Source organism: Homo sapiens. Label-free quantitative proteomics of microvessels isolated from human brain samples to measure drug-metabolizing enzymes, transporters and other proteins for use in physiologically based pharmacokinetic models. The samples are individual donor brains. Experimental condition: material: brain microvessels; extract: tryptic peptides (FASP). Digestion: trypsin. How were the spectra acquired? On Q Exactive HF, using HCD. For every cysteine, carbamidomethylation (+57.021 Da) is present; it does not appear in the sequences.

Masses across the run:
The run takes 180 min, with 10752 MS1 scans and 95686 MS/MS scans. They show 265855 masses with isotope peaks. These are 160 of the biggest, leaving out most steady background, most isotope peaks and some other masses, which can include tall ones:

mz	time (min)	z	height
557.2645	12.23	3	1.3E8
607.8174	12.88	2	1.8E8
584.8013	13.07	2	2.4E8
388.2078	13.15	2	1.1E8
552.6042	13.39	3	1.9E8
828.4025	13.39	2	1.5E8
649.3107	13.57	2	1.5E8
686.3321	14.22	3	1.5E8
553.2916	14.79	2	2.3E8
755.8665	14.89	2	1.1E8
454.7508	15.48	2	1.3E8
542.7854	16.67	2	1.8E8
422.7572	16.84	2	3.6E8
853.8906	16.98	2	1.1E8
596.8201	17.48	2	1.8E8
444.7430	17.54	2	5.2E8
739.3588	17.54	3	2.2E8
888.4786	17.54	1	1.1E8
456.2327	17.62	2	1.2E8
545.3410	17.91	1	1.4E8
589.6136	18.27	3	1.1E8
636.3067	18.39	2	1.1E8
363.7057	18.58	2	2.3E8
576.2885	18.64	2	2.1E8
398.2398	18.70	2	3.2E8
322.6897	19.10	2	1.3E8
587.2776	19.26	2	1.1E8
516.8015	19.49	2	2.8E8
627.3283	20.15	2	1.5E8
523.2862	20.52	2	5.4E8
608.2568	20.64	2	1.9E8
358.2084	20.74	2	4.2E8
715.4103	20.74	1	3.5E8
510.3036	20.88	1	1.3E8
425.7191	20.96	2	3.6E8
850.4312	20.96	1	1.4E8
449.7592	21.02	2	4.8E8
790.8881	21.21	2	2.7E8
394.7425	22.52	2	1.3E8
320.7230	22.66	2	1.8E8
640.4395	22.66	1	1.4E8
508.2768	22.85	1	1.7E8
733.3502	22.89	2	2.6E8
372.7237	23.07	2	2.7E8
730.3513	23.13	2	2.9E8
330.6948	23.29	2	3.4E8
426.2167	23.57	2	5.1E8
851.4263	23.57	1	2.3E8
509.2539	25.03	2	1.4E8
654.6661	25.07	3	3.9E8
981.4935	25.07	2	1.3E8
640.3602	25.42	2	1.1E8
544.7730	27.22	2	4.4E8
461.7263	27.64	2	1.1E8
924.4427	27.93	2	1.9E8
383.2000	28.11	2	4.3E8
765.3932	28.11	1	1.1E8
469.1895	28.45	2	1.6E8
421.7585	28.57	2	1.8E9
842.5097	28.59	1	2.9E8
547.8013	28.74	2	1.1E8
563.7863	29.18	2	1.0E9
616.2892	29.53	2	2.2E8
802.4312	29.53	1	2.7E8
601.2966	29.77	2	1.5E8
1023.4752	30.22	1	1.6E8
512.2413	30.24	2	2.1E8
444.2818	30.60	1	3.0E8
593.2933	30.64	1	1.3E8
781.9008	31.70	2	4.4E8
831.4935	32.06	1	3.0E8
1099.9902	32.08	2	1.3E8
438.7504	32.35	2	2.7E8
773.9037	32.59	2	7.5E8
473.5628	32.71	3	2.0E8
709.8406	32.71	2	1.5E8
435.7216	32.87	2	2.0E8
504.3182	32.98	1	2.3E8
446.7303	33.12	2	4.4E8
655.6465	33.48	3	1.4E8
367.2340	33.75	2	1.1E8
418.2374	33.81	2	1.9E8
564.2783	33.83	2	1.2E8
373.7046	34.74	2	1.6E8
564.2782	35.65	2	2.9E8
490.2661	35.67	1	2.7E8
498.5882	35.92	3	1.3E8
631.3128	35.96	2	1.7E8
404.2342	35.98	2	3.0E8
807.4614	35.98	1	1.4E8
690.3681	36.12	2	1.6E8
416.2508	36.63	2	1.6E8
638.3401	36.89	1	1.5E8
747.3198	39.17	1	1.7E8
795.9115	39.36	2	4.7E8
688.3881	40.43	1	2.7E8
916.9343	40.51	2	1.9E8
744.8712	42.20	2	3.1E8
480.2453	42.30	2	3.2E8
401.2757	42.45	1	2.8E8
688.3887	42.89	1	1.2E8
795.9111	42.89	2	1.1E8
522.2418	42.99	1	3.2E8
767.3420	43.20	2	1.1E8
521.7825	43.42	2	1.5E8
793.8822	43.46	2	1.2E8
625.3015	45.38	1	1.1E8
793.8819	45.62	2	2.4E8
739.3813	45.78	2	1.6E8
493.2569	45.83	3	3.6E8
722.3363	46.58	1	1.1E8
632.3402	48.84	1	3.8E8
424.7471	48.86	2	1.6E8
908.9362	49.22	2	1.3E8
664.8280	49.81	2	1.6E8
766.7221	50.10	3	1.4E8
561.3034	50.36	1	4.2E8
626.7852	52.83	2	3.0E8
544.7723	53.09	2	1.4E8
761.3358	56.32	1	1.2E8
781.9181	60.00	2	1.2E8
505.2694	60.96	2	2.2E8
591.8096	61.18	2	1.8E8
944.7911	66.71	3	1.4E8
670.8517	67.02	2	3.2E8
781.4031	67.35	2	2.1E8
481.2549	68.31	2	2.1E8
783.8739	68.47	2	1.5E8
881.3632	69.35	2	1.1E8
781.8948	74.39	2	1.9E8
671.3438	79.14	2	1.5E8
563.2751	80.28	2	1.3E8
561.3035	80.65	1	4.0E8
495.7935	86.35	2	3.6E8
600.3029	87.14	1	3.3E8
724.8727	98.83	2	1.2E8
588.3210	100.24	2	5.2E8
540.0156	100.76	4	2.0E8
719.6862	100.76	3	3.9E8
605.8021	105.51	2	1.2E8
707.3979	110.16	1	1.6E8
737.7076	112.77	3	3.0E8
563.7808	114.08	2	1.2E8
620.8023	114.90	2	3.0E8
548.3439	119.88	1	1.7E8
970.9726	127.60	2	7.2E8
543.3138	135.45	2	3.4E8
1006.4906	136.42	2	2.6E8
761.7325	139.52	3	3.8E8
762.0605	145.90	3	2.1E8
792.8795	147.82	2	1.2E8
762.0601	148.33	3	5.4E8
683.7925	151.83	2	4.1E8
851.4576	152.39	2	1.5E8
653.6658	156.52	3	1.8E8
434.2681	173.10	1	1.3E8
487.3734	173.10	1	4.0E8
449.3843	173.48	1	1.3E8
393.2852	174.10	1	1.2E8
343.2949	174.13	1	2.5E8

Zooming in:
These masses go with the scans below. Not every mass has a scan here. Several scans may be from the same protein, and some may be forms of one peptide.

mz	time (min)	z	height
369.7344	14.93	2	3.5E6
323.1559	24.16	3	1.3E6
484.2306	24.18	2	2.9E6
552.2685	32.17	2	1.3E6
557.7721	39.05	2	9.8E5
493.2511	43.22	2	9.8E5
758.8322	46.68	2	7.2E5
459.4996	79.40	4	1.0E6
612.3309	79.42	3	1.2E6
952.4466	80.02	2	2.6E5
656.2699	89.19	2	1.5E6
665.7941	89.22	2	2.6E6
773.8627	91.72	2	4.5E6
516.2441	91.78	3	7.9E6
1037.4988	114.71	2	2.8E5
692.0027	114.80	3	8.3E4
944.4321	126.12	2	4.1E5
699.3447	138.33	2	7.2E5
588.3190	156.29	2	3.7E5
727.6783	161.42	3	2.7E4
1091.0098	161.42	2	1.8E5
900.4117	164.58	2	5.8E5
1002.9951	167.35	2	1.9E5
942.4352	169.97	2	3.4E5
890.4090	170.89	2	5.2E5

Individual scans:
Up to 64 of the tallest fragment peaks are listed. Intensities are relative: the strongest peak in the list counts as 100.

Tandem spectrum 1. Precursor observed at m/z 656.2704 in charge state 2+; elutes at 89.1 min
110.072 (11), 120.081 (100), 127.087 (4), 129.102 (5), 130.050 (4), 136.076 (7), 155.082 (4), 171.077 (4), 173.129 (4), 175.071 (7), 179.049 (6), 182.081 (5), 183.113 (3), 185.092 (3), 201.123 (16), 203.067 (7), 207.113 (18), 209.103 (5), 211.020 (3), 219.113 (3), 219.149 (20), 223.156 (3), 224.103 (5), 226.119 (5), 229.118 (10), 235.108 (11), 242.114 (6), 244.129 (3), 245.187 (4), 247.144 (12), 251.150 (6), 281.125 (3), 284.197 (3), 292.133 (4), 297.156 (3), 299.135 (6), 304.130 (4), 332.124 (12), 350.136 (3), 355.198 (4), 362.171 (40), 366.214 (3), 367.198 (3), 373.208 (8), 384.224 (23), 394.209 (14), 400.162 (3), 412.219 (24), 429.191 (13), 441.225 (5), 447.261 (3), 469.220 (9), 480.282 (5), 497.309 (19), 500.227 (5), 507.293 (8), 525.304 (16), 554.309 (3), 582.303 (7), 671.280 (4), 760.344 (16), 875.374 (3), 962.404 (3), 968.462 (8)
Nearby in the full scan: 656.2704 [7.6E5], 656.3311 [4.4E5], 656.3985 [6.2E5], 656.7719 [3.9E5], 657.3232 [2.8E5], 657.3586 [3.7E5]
Peaks accounted for: 179.05 is y1, 292.13 is y2, 429.19 is y3, 500.23 is y4, 760.34 is y6, 875.37 is y7, 962.40 is y8, 203.07 is b2, 350.14 is b3, 332.12 is b3-H2O, 175.07 is a2, 469.22 is int. PYAH, 582.30 is int. PYAHI, 110.07 is imm H, 120.08 is imm F, 136.08 is imm Y
Candidate peptides:
1. DSFSDPYAHIC (0.99)

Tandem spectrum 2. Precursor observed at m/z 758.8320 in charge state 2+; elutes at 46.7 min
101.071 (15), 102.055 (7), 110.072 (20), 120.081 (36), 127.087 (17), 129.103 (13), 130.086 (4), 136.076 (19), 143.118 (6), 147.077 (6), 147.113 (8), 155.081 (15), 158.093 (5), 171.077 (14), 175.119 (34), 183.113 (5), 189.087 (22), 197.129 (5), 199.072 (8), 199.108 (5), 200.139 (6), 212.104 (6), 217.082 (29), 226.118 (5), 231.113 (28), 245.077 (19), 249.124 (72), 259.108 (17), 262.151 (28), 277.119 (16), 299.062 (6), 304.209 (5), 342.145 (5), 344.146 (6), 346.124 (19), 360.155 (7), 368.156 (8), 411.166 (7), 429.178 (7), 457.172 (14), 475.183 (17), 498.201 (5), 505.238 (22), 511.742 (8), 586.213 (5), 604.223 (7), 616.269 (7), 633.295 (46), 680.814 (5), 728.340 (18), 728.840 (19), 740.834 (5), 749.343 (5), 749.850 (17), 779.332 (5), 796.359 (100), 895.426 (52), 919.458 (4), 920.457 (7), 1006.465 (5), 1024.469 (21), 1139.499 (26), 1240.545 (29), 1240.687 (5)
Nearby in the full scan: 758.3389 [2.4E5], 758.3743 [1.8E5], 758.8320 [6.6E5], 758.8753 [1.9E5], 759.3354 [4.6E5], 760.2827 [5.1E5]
Peaks accounted for: 175.12 is y1, 262.15 is y2, 505.24 is y4, 633.30 is y5, 796.36 is y6, 895.43 is y7, 1024.47 is y8, 1139.50 is y9, 1240.55 is y10, 277.12 is b2, 158.09 is y1-NH3, 616.27 is y5-NH3, 779.33 is y6-NH3, 1006.47 is y8-H2O, 259.11 is b2-H2O, 360.16 is b3-H2O, 475.18 is b4-H2O, 604.22 is b5-H2O, 102.06 is a1, 249.12 is a2, 189.09 is int. TD-CO, 199.07 is int. TD-H2O, 217.08 is int. TD, 245.08 is int. DE, 344.15 is int. DEV, 346.12 is int. TDE, 101.07 is imm Q, 120.08 is imm F, 136.08 is imm Y
Candidate peptides:
1. EFTDEVYQNESR (0.99)

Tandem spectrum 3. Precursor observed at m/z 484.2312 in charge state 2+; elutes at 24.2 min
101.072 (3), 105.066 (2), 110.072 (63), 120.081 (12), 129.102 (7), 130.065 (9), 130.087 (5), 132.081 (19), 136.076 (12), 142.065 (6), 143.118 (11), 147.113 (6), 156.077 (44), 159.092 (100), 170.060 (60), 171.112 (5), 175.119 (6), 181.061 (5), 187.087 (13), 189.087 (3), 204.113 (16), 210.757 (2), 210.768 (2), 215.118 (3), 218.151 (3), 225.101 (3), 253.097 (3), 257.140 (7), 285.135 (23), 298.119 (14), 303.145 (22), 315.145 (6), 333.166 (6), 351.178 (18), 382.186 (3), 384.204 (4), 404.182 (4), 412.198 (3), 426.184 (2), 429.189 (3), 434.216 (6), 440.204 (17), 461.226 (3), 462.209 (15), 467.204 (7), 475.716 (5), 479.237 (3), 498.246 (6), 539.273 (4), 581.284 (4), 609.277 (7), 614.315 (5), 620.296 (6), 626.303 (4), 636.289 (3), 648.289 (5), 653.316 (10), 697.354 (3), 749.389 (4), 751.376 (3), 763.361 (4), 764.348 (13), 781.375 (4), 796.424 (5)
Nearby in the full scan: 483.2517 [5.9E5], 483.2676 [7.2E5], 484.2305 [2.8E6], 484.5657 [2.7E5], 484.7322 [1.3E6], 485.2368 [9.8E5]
Peaks accounted for: 156.08 is y1, 303.15 is y2, 440.20 is y3, 539.27 is y4, 653.32 is y5, 781.38 is y6, 315.15 is b2, 429.19 is b3, 285.14 is y2-H2O, 636.29 is y5-NH3, 764.35 is y6-NH3, 298.12 is b2-NH3, 648.29 is b5-NH3, 475.72 is prec-NH3++, 351.18 is int. NVH, 384.20 is int. VHF, 479.24 is int. QNVH, 498.25 is int. NVHF, 101.07 is imm Q, 110.07 is imm H, 120.08 is imm F, 159.09 is imm W
Candidate peptides:
1. WQNVHFH (0.99)

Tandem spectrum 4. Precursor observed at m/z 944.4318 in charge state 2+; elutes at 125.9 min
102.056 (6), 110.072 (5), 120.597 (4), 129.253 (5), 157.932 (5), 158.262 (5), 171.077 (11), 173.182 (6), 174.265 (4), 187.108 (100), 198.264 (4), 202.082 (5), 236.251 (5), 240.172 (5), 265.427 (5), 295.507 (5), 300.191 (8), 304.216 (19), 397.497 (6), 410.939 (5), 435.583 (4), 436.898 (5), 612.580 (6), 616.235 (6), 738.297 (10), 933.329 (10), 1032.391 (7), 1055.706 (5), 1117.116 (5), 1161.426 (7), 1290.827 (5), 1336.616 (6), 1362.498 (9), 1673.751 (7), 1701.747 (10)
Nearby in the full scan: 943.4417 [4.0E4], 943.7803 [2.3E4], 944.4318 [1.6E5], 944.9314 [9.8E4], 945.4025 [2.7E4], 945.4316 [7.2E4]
Peaks accounted for: 187.11 is y2, 300.19 is y3, 616.24 is b5, 933.33 is b8, 1032.39 is b9, 1161.43 is b10, 1362.50 is b12, 738.30 is b13++, 1701.75 is b15, 1673.75 is a15, 202.08 is int. SN, 102.06 is imm E
Candidate peptides:
1. DRDNDSDDVESNLLLPA (0.99)

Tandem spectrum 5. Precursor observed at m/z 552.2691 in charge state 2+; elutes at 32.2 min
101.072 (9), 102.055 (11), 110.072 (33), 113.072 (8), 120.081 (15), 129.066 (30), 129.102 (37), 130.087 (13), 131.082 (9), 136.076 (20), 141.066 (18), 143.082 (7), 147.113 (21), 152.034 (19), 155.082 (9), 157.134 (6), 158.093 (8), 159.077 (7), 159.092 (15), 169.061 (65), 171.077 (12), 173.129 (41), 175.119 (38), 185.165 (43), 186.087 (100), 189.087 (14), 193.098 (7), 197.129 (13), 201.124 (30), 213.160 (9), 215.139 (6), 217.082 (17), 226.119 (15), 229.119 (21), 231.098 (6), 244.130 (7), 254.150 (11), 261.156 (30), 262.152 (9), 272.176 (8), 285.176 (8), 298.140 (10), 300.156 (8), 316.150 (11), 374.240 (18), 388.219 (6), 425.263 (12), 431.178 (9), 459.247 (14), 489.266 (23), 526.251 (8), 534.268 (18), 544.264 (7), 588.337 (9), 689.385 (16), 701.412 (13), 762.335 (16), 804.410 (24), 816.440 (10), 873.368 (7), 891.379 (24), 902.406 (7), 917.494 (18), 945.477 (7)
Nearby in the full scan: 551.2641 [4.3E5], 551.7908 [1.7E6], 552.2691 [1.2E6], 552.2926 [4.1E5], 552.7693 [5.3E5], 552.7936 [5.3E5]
Peaks accounted for: 175.12 is y1, 459.25 is y3, 762.34 is y6, 891.38 is y7, 213.16 is b2, 158.09 is y1-NH3, 873.37 is y7-H2O, 185.17 is a2, 102.06 is imm E, 110.07 is imm H, 120.08 is imm F
Candidate peptides:
1. LVEGMDFHR (0.60)

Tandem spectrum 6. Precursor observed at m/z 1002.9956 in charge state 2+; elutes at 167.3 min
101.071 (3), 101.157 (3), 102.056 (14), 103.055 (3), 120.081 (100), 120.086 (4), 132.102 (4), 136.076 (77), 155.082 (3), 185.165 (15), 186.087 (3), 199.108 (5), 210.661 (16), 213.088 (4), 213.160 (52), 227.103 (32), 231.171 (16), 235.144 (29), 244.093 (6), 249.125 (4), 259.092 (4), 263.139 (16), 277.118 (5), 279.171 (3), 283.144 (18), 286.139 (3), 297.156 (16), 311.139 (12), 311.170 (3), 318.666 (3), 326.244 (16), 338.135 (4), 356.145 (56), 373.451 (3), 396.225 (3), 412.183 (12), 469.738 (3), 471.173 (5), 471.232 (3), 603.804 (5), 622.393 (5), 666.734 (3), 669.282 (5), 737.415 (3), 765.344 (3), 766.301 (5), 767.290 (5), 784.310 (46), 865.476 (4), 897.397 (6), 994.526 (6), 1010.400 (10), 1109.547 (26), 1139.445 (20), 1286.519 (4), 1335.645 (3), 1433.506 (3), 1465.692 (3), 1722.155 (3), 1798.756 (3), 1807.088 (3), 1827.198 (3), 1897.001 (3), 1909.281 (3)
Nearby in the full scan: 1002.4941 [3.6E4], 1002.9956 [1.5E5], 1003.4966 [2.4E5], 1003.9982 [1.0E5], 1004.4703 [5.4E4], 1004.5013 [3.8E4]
Peaks accounted for: 132.10 is y1, 231.17 is y2, 213.16 is b2, 326.24 is b3, 622.39 is b6, 737.42 is b7, 865.48 is b8, 994.53 is b9, 1109.55 is b10, 1335.65 is b12, 185.17 is a2, 199.11 is int. PE-CO, 213.09 is int. DP, 227.10 is int. PE, 235.14 is int. YV-CO, 244.09 is int. QD, 249.13 is int. EF-CO, 259.09 is int. EE, 263.14 is int. YV, 277.12 is int. EF, 283.14 is int. FY-CO, 297.16 is int. PAQ, 311.14 is int. FY, 338.14 is int. PEE-H2O, 356.15 is int. PEE, 412.18 is int. PAQD, 471.17 is int. EDPE, 669.28 is int. PAQDQE, 765.34 is int. PEEFYV, 101.07 is imm Q, 102.06 is imm E, 120.08 is imm F, 136.08 is imm Y
Candidate peptides:
1. VLLPAQDQEDPEEFYVL (0.99)

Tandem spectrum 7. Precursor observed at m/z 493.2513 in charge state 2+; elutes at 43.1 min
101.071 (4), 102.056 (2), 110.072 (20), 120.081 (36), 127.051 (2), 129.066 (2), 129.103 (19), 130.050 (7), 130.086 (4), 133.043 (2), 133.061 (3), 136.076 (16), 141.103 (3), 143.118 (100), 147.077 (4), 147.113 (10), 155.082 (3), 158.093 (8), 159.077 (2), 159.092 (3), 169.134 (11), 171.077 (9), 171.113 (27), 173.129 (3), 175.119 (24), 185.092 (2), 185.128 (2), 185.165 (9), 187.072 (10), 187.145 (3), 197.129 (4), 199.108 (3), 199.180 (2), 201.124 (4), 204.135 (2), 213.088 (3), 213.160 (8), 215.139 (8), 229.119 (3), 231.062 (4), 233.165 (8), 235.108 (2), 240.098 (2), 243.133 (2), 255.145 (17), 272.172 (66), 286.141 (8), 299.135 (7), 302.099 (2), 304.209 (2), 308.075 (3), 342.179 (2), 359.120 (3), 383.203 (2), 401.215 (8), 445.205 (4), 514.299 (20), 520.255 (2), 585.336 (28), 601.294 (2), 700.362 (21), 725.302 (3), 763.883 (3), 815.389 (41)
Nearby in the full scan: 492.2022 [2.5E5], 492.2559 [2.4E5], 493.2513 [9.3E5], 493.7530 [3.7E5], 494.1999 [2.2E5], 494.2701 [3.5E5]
Peaks accounted for: 175.12 is y1, 272.17 is y2, 401.22 is y3, 514.30 is y4, 585.34 is y5, 700.36 is y6, 815.39 is y7, 171.11 is b2, 286.14 is b3, 158.09 is y1-NH3, 255.15 is y2-NH3, 383.20 is y3-H2O, 143.12 is a2, 159.08 is int. DA-CO, 185.13 is int. AL, 187.07 is int. DA, 201.12 is int. LD-CO, 215.14 is int. LE-CO, 229.12 is int. LD, 231.06 is int. DD, 243.13 is int. LE, 302.10 is int. DDA, 102.06 is imm E
Candidate peptides:
1. GLDDALEPR (0.99)

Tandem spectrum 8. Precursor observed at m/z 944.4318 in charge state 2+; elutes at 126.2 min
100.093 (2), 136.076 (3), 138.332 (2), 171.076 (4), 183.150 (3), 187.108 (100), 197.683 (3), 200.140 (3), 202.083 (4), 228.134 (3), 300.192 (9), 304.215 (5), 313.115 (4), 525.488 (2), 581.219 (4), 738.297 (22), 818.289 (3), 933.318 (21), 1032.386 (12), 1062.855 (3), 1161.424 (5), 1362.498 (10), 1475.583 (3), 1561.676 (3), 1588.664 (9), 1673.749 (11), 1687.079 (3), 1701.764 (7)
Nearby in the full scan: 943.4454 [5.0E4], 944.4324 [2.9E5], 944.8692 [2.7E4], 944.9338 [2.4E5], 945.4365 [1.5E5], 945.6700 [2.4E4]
The same precursor as scan 4 and at about the same time. The peaks in common include scan 4's b8, b9, b10, b12, b13++, b15, y2 and y3.
Peaks accounted for: 187.11 is y2, 300.19 is y3, 818.29 is b7, 933.32 is b8, 1032.39 is b9, 1161.42 is b10, 581.22 is b10++, 1362.50 is b12, 1475.58 is b13, 738.30 is b13++, 1588.66 is b14, 1701.76 is b15, 200.14 is int. NL-CO, 202.08 is int. SN, 228.13 is int. NL
Candidate peptides:
1. DRDNDSDDVESNLLLPA (0.99)

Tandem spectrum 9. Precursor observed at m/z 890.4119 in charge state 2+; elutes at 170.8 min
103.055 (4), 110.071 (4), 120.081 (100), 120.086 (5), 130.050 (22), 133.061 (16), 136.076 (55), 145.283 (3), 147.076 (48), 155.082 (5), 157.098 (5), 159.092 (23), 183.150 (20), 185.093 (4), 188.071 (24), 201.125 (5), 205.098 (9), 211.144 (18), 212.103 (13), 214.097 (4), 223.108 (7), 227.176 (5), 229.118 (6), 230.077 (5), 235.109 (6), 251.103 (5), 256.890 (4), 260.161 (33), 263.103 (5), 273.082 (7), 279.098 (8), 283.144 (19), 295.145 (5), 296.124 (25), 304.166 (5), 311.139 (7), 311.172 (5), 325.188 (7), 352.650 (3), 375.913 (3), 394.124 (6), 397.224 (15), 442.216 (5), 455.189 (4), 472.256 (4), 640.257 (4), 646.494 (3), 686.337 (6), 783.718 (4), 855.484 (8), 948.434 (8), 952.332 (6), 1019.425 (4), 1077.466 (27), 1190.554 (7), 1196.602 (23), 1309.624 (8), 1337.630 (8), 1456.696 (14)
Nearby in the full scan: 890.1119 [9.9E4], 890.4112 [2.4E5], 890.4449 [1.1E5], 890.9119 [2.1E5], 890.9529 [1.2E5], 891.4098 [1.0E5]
Peaks accounted for: 133.06 is y1, 296.12 is y2, 442.22 is b4, 686.34 is b6, 948.43 is b8, 1190.55 is b10, 1337.63 is b11, 279.10 is y2-NH3, 120.08 is imm F, 136.08 is imm Y
Candidate peptides:
1. RGNNPFFDELFFYN (0.95)

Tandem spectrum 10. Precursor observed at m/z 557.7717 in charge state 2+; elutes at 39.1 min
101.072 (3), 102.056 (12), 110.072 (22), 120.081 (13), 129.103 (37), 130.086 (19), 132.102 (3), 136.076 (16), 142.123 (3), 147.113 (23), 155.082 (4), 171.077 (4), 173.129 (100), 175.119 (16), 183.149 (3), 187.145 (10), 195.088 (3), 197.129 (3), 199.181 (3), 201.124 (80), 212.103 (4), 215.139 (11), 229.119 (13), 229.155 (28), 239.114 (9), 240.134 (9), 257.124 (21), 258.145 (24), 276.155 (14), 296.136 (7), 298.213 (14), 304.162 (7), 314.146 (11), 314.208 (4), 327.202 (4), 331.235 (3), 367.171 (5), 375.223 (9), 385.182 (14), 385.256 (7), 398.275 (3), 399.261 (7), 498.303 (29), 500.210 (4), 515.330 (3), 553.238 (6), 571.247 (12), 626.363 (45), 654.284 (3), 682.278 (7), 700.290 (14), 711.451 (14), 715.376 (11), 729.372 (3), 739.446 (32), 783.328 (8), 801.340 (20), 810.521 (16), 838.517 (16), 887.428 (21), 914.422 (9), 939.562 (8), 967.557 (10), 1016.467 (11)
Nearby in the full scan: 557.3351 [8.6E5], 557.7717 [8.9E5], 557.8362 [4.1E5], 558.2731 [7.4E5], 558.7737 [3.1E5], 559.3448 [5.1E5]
Peaks accounted for: 257.12 is y2, 314.15 is y3, 385.18 is y4, 500.21 is y5, 571.25 is y6, 700.29 is y7, 801.34 is y8, 914.42 is y9, 201.12 is b2, 314.21 is b3, 102.06 is y1-H2O, 239.11 is y2-H2O, 296.14 is y3-H2O, 367.17 is y4-H2O, 553.24 is y6-H2O, 682.28 is y7-H2O, 783.33 is y8-H2O, 173.13 is a2, 187.15 is int. LT-CO, 195.09 is int. GH, 197.13 is int. LT-H2O, 215.14 is int. LT, 110.07 is imm H
Candidate peptides:
1. SLLTEADAGHT (0.99)

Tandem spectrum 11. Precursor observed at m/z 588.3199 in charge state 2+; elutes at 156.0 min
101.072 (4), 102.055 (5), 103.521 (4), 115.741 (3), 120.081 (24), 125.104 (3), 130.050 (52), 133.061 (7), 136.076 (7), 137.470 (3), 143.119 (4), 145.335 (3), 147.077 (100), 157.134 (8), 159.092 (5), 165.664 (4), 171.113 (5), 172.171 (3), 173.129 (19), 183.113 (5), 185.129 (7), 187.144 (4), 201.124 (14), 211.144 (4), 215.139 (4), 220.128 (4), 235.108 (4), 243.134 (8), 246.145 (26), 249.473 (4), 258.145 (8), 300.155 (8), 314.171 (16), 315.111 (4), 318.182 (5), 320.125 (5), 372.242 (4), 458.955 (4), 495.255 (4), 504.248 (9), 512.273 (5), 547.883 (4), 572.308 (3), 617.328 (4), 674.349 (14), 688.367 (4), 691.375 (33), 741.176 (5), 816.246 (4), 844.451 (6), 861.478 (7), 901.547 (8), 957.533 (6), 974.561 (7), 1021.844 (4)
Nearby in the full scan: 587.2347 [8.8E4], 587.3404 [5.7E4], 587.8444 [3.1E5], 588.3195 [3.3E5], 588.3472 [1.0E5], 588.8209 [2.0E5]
Peaks accounted for: 147.08 is y1, 246.15 is y2, 185.13 is b2, 300.16 is b3, 504.25 is b5, 617.33 is b6, 688.37 is b7, 130.05 is y1-NH3, 157.13 is a2, 143.12 is int. GL-CO, 171.11 is int. GL, 215.14 is int. IE-CO, 243.13 is int. IE, 314.17 is int. AIE, 318.18 is int. FGL, 320.13 is int. DFG, 101.07 is imm Q, 102.06 is imm E, 120.08 is imm F
Candidate peptides:
1. LADFGLAIEVQ (0.99)

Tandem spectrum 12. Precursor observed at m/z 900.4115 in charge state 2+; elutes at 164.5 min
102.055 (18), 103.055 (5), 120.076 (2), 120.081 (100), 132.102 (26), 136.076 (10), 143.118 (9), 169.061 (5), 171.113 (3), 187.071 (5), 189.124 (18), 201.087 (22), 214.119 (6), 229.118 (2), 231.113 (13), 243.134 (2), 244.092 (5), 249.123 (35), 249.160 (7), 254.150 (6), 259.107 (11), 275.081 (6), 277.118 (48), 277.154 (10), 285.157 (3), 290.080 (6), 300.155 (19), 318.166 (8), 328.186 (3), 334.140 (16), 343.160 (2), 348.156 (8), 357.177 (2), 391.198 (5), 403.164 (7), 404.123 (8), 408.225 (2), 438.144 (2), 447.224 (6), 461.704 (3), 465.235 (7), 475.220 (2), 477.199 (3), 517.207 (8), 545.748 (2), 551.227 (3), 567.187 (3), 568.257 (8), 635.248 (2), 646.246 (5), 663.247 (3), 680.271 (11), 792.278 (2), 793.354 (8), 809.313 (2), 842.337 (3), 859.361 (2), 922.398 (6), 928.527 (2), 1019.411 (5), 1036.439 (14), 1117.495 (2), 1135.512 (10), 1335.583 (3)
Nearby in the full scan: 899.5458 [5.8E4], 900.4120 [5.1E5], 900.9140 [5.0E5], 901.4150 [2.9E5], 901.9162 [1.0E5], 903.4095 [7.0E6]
Peaks accounted for: 132.10 is y1, 189.12 is y2, 318.17 is y3, 465.24 is y4, 277.15 is b2, 391.20 is b3, 551.23 is b4, 680.27 is b5, 793.35 is b6, 922.40 is b7, 1036.44 is b8, 1135.51 is b9, 1335.58 is b11, 171.11 is y2-H2O, 300.16 is y3-H2O, 447.22 is y4-H2O, 663.25 is b5-NH3, 1019.41 is b8-NH3, 1117.50 is b9-H2O, 249.16 is a2, 169.06 is int. EG-H2O, 187.07 is int. EG, 201.09 is int. AE, 214.12 is int. NV, 243.13 is int. EL, 244.09 is int. EN, 249.12 is int. EF-CO, 259.11 is int. EF-H2O, 275.08 is int. NC, 277.12 is int. EF, 285.16 is int. NVA, 290.08 is int. CE, 334.14 is int. FEG, 343.16 is int. ENV, 348.16 is int. AEF, 357.18 is int. LEN, 403.16 is int. CEL, 404.12 is int. NCE, 438.14 is int. YNC, 477.20 is int. AEFE, 517.21 is int. NCEL, 567.19 is int. YNCE, 102.06 is imm E, 120.08 is imm F, 136.08 is imm Y
Candidate peptides:
1. IYNCELENVAEFEGL (0.99)

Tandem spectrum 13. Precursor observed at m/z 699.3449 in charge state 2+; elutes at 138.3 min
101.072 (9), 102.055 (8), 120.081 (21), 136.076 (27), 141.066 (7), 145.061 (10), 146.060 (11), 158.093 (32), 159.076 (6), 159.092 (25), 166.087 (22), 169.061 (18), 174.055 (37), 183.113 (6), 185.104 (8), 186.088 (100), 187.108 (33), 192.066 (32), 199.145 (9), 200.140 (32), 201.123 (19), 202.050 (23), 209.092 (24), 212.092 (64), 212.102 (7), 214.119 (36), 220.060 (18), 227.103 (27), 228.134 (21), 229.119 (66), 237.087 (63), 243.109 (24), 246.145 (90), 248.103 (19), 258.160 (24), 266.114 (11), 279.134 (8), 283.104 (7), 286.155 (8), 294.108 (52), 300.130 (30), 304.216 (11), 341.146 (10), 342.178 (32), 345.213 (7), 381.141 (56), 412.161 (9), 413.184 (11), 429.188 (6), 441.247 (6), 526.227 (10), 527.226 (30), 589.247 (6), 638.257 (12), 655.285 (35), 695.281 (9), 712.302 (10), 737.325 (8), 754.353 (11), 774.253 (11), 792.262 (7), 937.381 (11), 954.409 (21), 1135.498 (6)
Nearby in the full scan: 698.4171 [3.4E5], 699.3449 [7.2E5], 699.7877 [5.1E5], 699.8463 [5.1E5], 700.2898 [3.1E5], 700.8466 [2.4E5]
Peaks accounted for: 246.15 is y2, 345.21 is y3, 186.09 is b2, 300.13 is b3, 526.23 is b5, 712.30 is b6, 954.41 is b8, 228.13 is y2-H2O, 229.12 is y2-NH3, 169.06 is b2-NH3, 283.10 is b3-NH3, 695.28 is b6-NH3, 937.38 is b8-NH3, 158.09 is a2, 341.15 is int. NPE, 342.18 is int. NQV, 413.18 is int. PEW, 429.19 is int. WNQ, 441.25 is int. NQVV, 527.23 is int. NPEW, 655.29 is int. PEWNQ, 754.35 is int. PEWNQV, 101.07 is imm Q, 102.06 is imm E, 159.09 is imm W
Candidate peptides:
1. NANPEWNQVVNL (0.99)

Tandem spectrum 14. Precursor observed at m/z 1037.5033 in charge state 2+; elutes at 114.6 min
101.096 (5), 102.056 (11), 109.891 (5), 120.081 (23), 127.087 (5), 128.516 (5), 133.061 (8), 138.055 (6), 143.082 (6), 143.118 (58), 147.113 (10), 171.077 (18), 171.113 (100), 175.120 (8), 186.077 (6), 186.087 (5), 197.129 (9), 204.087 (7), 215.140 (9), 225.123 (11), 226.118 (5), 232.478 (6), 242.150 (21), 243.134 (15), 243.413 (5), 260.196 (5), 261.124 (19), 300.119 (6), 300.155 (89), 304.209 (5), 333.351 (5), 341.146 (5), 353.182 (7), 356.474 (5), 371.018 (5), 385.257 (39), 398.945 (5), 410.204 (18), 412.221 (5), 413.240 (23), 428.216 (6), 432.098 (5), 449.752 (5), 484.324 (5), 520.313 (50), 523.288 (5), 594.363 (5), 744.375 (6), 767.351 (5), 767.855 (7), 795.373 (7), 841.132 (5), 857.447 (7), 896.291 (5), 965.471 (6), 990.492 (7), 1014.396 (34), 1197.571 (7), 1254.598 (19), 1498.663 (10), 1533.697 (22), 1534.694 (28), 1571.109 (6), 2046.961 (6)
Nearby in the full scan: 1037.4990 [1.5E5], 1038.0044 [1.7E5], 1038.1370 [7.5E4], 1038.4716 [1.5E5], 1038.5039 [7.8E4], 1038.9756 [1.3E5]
Peaks accounted for: 147.11 is y1, 260.20 is y2, 520.31 is y4, 795.37 is y6, 965.47 is y8, 1533.70 is y13, 767.35 is y13++, 171.11 is b2, 300.16 is b3, 413.24 is b4, 523.29 is b5-H2O, 143.12 is a2, 215.14 is int. LE-CO, 225.12 is int. LE-H2O, 226.12 is int. QP, 242.15 is int. LQ, 243.13 is int. LE, 261.12 is int. PY, 341.15 is int. PQD, 102.06 is imm E, 767.86 is y13++ isotope, 1534.69 is y13 isotope
Candidate peptides:
1. GLELQPQDNNGLCDPYIK (0.99)
Probably mixed in: ESTFLDEGPDDEQEVPLR [z=2] - 175.12 is y1, 385.26 is y3, 484.32 is y4, 1197.57 is y10, 1254.60 is y11, 1498.66 is y13

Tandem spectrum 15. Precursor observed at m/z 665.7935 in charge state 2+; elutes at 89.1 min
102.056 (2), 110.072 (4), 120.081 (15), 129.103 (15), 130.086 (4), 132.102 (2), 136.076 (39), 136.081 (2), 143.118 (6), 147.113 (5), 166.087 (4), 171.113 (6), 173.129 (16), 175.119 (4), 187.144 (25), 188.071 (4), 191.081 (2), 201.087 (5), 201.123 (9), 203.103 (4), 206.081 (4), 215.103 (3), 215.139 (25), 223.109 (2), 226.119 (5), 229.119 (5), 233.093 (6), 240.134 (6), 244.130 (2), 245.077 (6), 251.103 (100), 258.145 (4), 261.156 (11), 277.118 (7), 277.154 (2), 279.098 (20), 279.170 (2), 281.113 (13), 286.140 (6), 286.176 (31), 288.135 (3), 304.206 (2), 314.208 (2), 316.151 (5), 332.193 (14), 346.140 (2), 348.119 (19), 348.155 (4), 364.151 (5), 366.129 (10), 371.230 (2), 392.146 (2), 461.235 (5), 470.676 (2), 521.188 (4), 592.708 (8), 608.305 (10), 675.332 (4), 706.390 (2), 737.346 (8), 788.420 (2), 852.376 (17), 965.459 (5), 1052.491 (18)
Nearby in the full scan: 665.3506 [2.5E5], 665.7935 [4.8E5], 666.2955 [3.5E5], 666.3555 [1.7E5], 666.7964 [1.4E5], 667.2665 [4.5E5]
Peaks accounted for: 147.11 is y1, 261.16 is y2, 332.19 is y3, 461.24 is y4, 608.31 is y5, 737.35 is y6, 852.38 is y7, 965.46 is y8, 1052.49 is y9, 279.10 is b2, 366.13 is b3, 129.10 is y1-H2O, 130.09 is y1-NH3, 244.13 is y2-NH3, 348.12 is b3-H2O, 251.10 is a2, 173.13 is int. SL-CO, 201.09 is int. EA, 201.12 is int. SL, 229.12 is int. LD, 245.08 is int. DE, 277.12 is int. EF, 316.15 is int. SLD, 348.16 is int. FEA, 392.15 is int. DEF, 521.19 is int. DEFE, 102.06 is imm E, 120.08 is imm F, 136.08 is imm Y
Candidate peptides:
1. DYSLDEFEANK (0.99)

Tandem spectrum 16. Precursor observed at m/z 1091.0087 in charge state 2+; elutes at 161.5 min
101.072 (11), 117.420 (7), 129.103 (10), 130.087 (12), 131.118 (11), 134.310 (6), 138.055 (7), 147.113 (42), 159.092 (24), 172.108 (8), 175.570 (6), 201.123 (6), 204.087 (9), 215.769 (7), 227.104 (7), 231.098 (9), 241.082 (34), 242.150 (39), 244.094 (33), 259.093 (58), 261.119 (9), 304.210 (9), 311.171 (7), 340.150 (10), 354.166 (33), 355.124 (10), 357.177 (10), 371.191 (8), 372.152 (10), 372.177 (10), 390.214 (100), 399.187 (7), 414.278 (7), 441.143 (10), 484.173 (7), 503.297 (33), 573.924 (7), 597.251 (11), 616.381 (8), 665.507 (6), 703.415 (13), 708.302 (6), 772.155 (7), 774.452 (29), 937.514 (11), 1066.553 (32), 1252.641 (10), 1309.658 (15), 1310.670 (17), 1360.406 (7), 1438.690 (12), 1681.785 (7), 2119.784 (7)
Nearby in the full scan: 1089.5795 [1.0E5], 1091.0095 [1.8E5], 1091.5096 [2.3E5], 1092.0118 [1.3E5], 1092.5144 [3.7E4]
Peaks accounted for: 147.11 is y1, 390.21 is y3, 503.30 is y4, 616.38 is y5, 703.42 is y6, 774.45 is y7, 937.51 is y8, 1066.55 is y9, 1252.64 is y10, 1309.66 is y11, 1438.69 is y12, 1681.79 is y14, 259.09 is b2, 372.18 is b3, 129.10 is y1-H2O, 130.09 is y1-NH3, 241.08 is b2-H2O, 354.17 is b3-H2O, 597.25 is b5-H2O, 231.10 is a2, 201.12 is int. SL, 242.15 is int. LQ, 244.09 is int. QD, 357.18 is int. LQD, 371.19 is int. ELQ, 372.15 is int. QDQ, 101.07 is imm Q, 159.09 is imm W, 1310.67 is y11 isotope
Candidate peptides:
1. EELQDQEGWEYASLIGWK (0.99)

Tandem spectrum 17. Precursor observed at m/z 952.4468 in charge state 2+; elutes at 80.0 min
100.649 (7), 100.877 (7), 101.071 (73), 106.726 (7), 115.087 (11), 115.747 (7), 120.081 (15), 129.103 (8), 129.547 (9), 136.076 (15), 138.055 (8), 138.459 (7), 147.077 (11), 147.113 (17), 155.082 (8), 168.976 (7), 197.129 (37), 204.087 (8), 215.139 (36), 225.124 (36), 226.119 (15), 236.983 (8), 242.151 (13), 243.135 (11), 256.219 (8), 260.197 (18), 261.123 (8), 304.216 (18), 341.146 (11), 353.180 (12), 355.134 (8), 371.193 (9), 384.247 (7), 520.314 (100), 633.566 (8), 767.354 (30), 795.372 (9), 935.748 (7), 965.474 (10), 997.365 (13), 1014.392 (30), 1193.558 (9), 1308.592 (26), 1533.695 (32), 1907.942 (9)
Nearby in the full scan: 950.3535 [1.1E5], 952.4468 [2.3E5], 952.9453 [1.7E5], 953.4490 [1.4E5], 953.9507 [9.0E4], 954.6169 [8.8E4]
Compared with scan 14, the neutral mass is about 170.11 Da lighter. Recurring here: that scan's y1, y2, y4, y6, y8, y13 and y13++.
Peaks accounted for: 147.11 is y1, 260.20 is y2, 520.31 is y4, 795.37 is y6, 965.47 is y8, 1193.56 is y10, 1308.59 is y11, 1533.70 is y13, 767.35 is y13++, 243.14 is b2, 371.19 is b3, 129.10 is y1-H2O, 225.12 is b2-H2O, 353.18 is b3-H2O, 215.14 is a2, 226.12 is int. QP, 242.15 is int. LQ, 261.12 is int. PY, 341.15 is int. PQD, 101.07 is imm Q, 136.08 is imm Y
Candidate peptides:
1. ELQPQDNNGLCDPYIK (0.99)

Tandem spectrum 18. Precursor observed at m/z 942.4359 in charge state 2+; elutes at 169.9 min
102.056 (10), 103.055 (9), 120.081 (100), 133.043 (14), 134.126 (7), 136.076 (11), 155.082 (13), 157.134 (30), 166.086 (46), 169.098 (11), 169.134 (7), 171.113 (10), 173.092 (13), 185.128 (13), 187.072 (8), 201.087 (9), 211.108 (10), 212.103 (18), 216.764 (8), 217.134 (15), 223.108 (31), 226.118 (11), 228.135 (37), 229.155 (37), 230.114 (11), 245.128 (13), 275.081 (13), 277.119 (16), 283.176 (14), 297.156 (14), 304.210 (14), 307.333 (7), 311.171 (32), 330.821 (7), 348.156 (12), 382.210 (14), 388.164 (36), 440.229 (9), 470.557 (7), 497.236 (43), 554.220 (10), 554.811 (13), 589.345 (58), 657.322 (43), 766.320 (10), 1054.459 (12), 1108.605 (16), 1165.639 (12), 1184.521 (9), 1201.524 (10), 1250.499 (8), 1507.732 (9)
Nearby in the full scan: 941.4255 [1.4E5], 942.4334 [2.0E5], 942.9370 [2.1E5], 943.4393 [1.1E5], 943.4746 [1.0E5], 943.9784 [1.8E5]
Peaks accounted for: 166.09 is y1, 223.11 is y2, 228.14 is b2, 388.16 is b3, 1054.46 is b9, 1201.52 is b10, 211.11 is b2-NH3, 766.32 is b13-NH3++, 348.16 is int. FEA, 102.06 is imm E, 120.08 is imm F, 133.04 is imm C(cam)
Candidate peptides:
1. INCLEGTHEFFEAIGF (0.85)

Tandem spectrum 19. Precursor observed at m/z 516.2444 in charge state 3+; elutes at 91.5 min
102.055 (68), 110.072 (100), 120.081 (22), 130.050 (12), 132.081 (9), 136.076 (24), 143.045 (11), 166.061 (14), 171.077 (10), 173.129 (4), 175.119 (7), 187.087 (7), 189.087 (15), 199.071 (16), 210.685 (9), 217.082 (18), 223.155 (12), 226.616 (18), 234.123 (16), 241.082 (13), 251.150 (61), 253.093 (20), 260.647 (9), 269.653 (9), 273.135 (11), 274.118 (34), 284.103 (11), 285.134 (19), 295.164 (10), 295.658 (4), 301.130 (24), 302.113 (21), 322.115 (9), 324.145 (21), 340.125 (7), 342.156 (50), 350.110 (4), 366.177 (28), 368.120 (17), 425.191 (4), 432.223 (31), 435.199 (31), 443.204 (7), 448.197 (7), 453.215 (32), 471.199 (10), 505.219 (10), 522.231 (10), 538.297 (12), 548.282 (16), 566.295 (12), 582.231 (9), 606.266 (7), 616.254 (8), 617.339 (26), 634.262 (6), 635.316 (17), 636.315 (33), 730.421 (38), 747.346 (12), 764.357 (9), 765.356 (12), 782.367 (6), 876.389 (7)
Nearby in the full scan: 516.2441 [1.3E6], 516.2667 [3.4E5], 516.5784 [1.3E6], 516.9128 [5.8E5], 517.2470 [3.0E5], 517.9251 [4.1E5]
Peaks accounted for: 295.16 is y2, 432.22 is y3, 636.32 is y5, 765.36 is y6, 251.15 is b2, 366.18 is b3, 566.30 is b5, 782.37 is b7, 747.35 is y6-H2O, 876.39 is y7-H2O, 435.20 is b4-H2O, 548.28 is b5-H2O, 635.32 is b6-H2O, 764.36 is b7-H2O, 223.16 is a2, 538.30 is a5, 189.09 is int. SE-CO, 199.07 is int. SE-H2O, 217.08 is int. SE, 253.09 is int. HD, 273.14 is int. HY-CO, 285.13 is int. FH, 301.13 is int. HY, 322.12 is int. HDS-H2O, 340.13 is int. HDS, 342.16 is int. GFH, 448.20 is int. FHY, 471.20 is int. EGFH, 505.22 is int. GFHY, 102.06 is imm E, 110.07 is imm H, 120.08 is imm F, 136.08 is imm Y
Candidate peptides:
1. LHDSISEEGFHYL (0.99)

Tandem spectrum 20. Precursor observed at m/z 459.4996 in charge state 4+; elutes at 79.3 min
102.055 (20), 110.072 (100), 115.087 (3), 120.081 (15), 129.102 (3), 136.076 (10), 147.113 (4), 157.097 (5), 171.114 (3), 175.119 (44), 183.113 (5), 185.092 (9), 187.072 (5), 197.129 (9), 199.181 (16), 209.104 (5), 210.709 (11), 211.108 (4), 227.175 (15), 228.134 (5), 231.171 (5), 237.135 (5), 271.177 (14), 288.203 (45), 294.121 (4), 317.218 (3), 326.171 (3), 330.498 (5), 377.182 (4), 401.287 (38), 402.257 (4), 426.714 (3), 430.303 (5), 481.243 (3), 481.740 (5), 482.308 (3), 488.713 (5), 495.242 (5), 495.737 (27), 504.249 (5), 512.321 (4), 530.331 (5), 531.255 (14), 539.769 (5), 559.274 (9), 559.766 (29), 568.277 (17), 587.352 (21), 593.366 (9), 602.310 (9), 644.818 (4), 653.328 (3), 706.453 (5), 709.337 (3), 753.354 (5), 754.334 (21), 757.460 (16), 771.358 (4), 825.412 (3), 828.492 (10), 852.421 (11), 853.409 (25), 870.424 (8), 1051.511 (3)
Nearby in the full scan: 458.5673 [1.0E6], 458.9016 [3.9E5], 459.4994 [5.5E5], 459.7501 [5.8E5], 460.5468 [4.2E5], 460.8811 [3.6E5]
Peaks accounted for: 175.12 is y1, 288.20 is y2, 401.29 is y3, 530.33 is y4, 587.35 is y5, 757.46 is y7, 828.49 is y8, 771.36 is b6, 870.42 is b7, 504.25 is b8++, 539.77 is b9++, 568.28 is b10++, 653.33 is b12++, 271.18 is y2-NH3, 512.32 is y4-H2O, 753.35 is b6-H2O, 754.33 is b6-NH3, 377.18 is b6-H2O++, 852.42 is b7-H2O, 853.41 is b7-NH3, 426.71 is b7-H2O++, 495.24 is b8-H2O++, 495.74 is b8-NH3++, 531.26 is b9-NH3++, 559.27 is b10-H2O++, 559.77 is b10-NH3++, 644.82 is b12-NH3++, 709.34 is b13-NH3++, 171.11 is int. GL, 187.07 is int. GE, 199.18 is int. LL-CO, 209.10 is int. HA, 227.18 is int. LL, 228.13 is int. GLG, 237.14 is int. VH, 102.06 is imm E, 110.07 is imm H
Candidate peptides:
1. QLRDEEVHAGLGELLR (0.99)

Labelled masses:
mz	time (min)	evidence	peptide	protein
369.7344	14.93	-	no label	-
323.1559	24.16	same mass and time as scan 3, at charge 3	WQNVHFH	CAMK2D (or a close relative)
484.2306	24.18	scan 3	WQNVHFH	CAMK2D (or a close relative)
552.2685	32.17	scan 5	LVEGMDFHR (uncertain)	CAMK2D (or a close relative), if the peptide is right
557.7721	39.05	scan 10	SLLTEADAGHT	MYOF
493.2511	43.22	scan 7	GLDDALEPR	RUVBL2
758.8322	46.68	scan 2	EFTDEVYQNESR	MYOF
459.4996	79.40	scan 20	QLRDEEVHAGLGELLR	SERPINH1
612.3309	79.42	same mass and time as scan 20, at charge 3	QLRDEEVHAGLGELLR	SERPINH1
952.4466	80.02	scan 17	ELQPQDNNGLCDPYIK	MYOF
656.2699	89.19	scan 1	DSFSDPYAHIC	MYOF
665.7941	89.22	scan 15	DYSLDEFEANK	MYOF
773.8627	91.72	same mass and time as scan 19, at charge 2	LHDSISEEGFHYL	CAMK2D (or a close relative)
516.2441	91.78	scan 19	LHDSISEEGFHYL	CAMK2D (or a close relative)
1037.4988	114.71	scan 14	GLELQPQDNNGLCDPYIK	MYOF
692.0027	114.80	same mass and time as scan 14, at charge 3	GLELQPQDNNGLCDPYIK	MYOF
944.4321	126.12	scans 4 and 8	DRDNDSDDVESNLLLPA	MYOF
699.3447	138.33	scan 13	NANPEWNQVVNL	MYOF
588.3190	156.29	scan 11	LADFGLAIEVQ	CAMK2D (or a close relative)
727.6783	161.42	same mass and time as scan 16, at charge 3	EELQDQEGWEYASLIGWK	MYOF
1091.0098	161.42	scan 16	EELQDQEGWEYASLIGWK	MYOF
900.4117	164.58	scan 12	IYNCELENVAEFEGL	MYOF
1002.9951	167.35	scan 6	VLLPAQDQEDPEEFYVL	UBXN6
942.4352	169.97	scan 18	INCLEGTHEFFEAIGF	UBXN6
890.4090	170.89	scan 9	RGNNPFFDELFFYN	MYOF

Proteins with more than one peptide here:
- Scans 1, 2, 4, 8, 9, 10, 12, 13, 14, 15, 16 and 17: 11 peptides of Myoferlin (MYOF, Q9NZM1). These scans cover residues 235-248, 335-351, 416-427, 918-940, 1043-1060, 1157-1167, 1480-1494, 1562-1579 and 1704-1714 of its 2061 residues.
- Scans 3, 11 and 19: 3 peptides of Calcium/calmodulin-dependent protein kinase type II subunit delta (CAMK2D, Q13557). These scans cover residues 76-88, 155-165 and 462-468 of its 499 residues. Each could also come from a close relative. Scan 5 may belong here too.
- Scans 6 and 18: 2 peptides of UBX domain-containing protein 6 (UBXN6, Q9BZV1). These scans cover residues 208-223 and 226-242 of its 441 residues.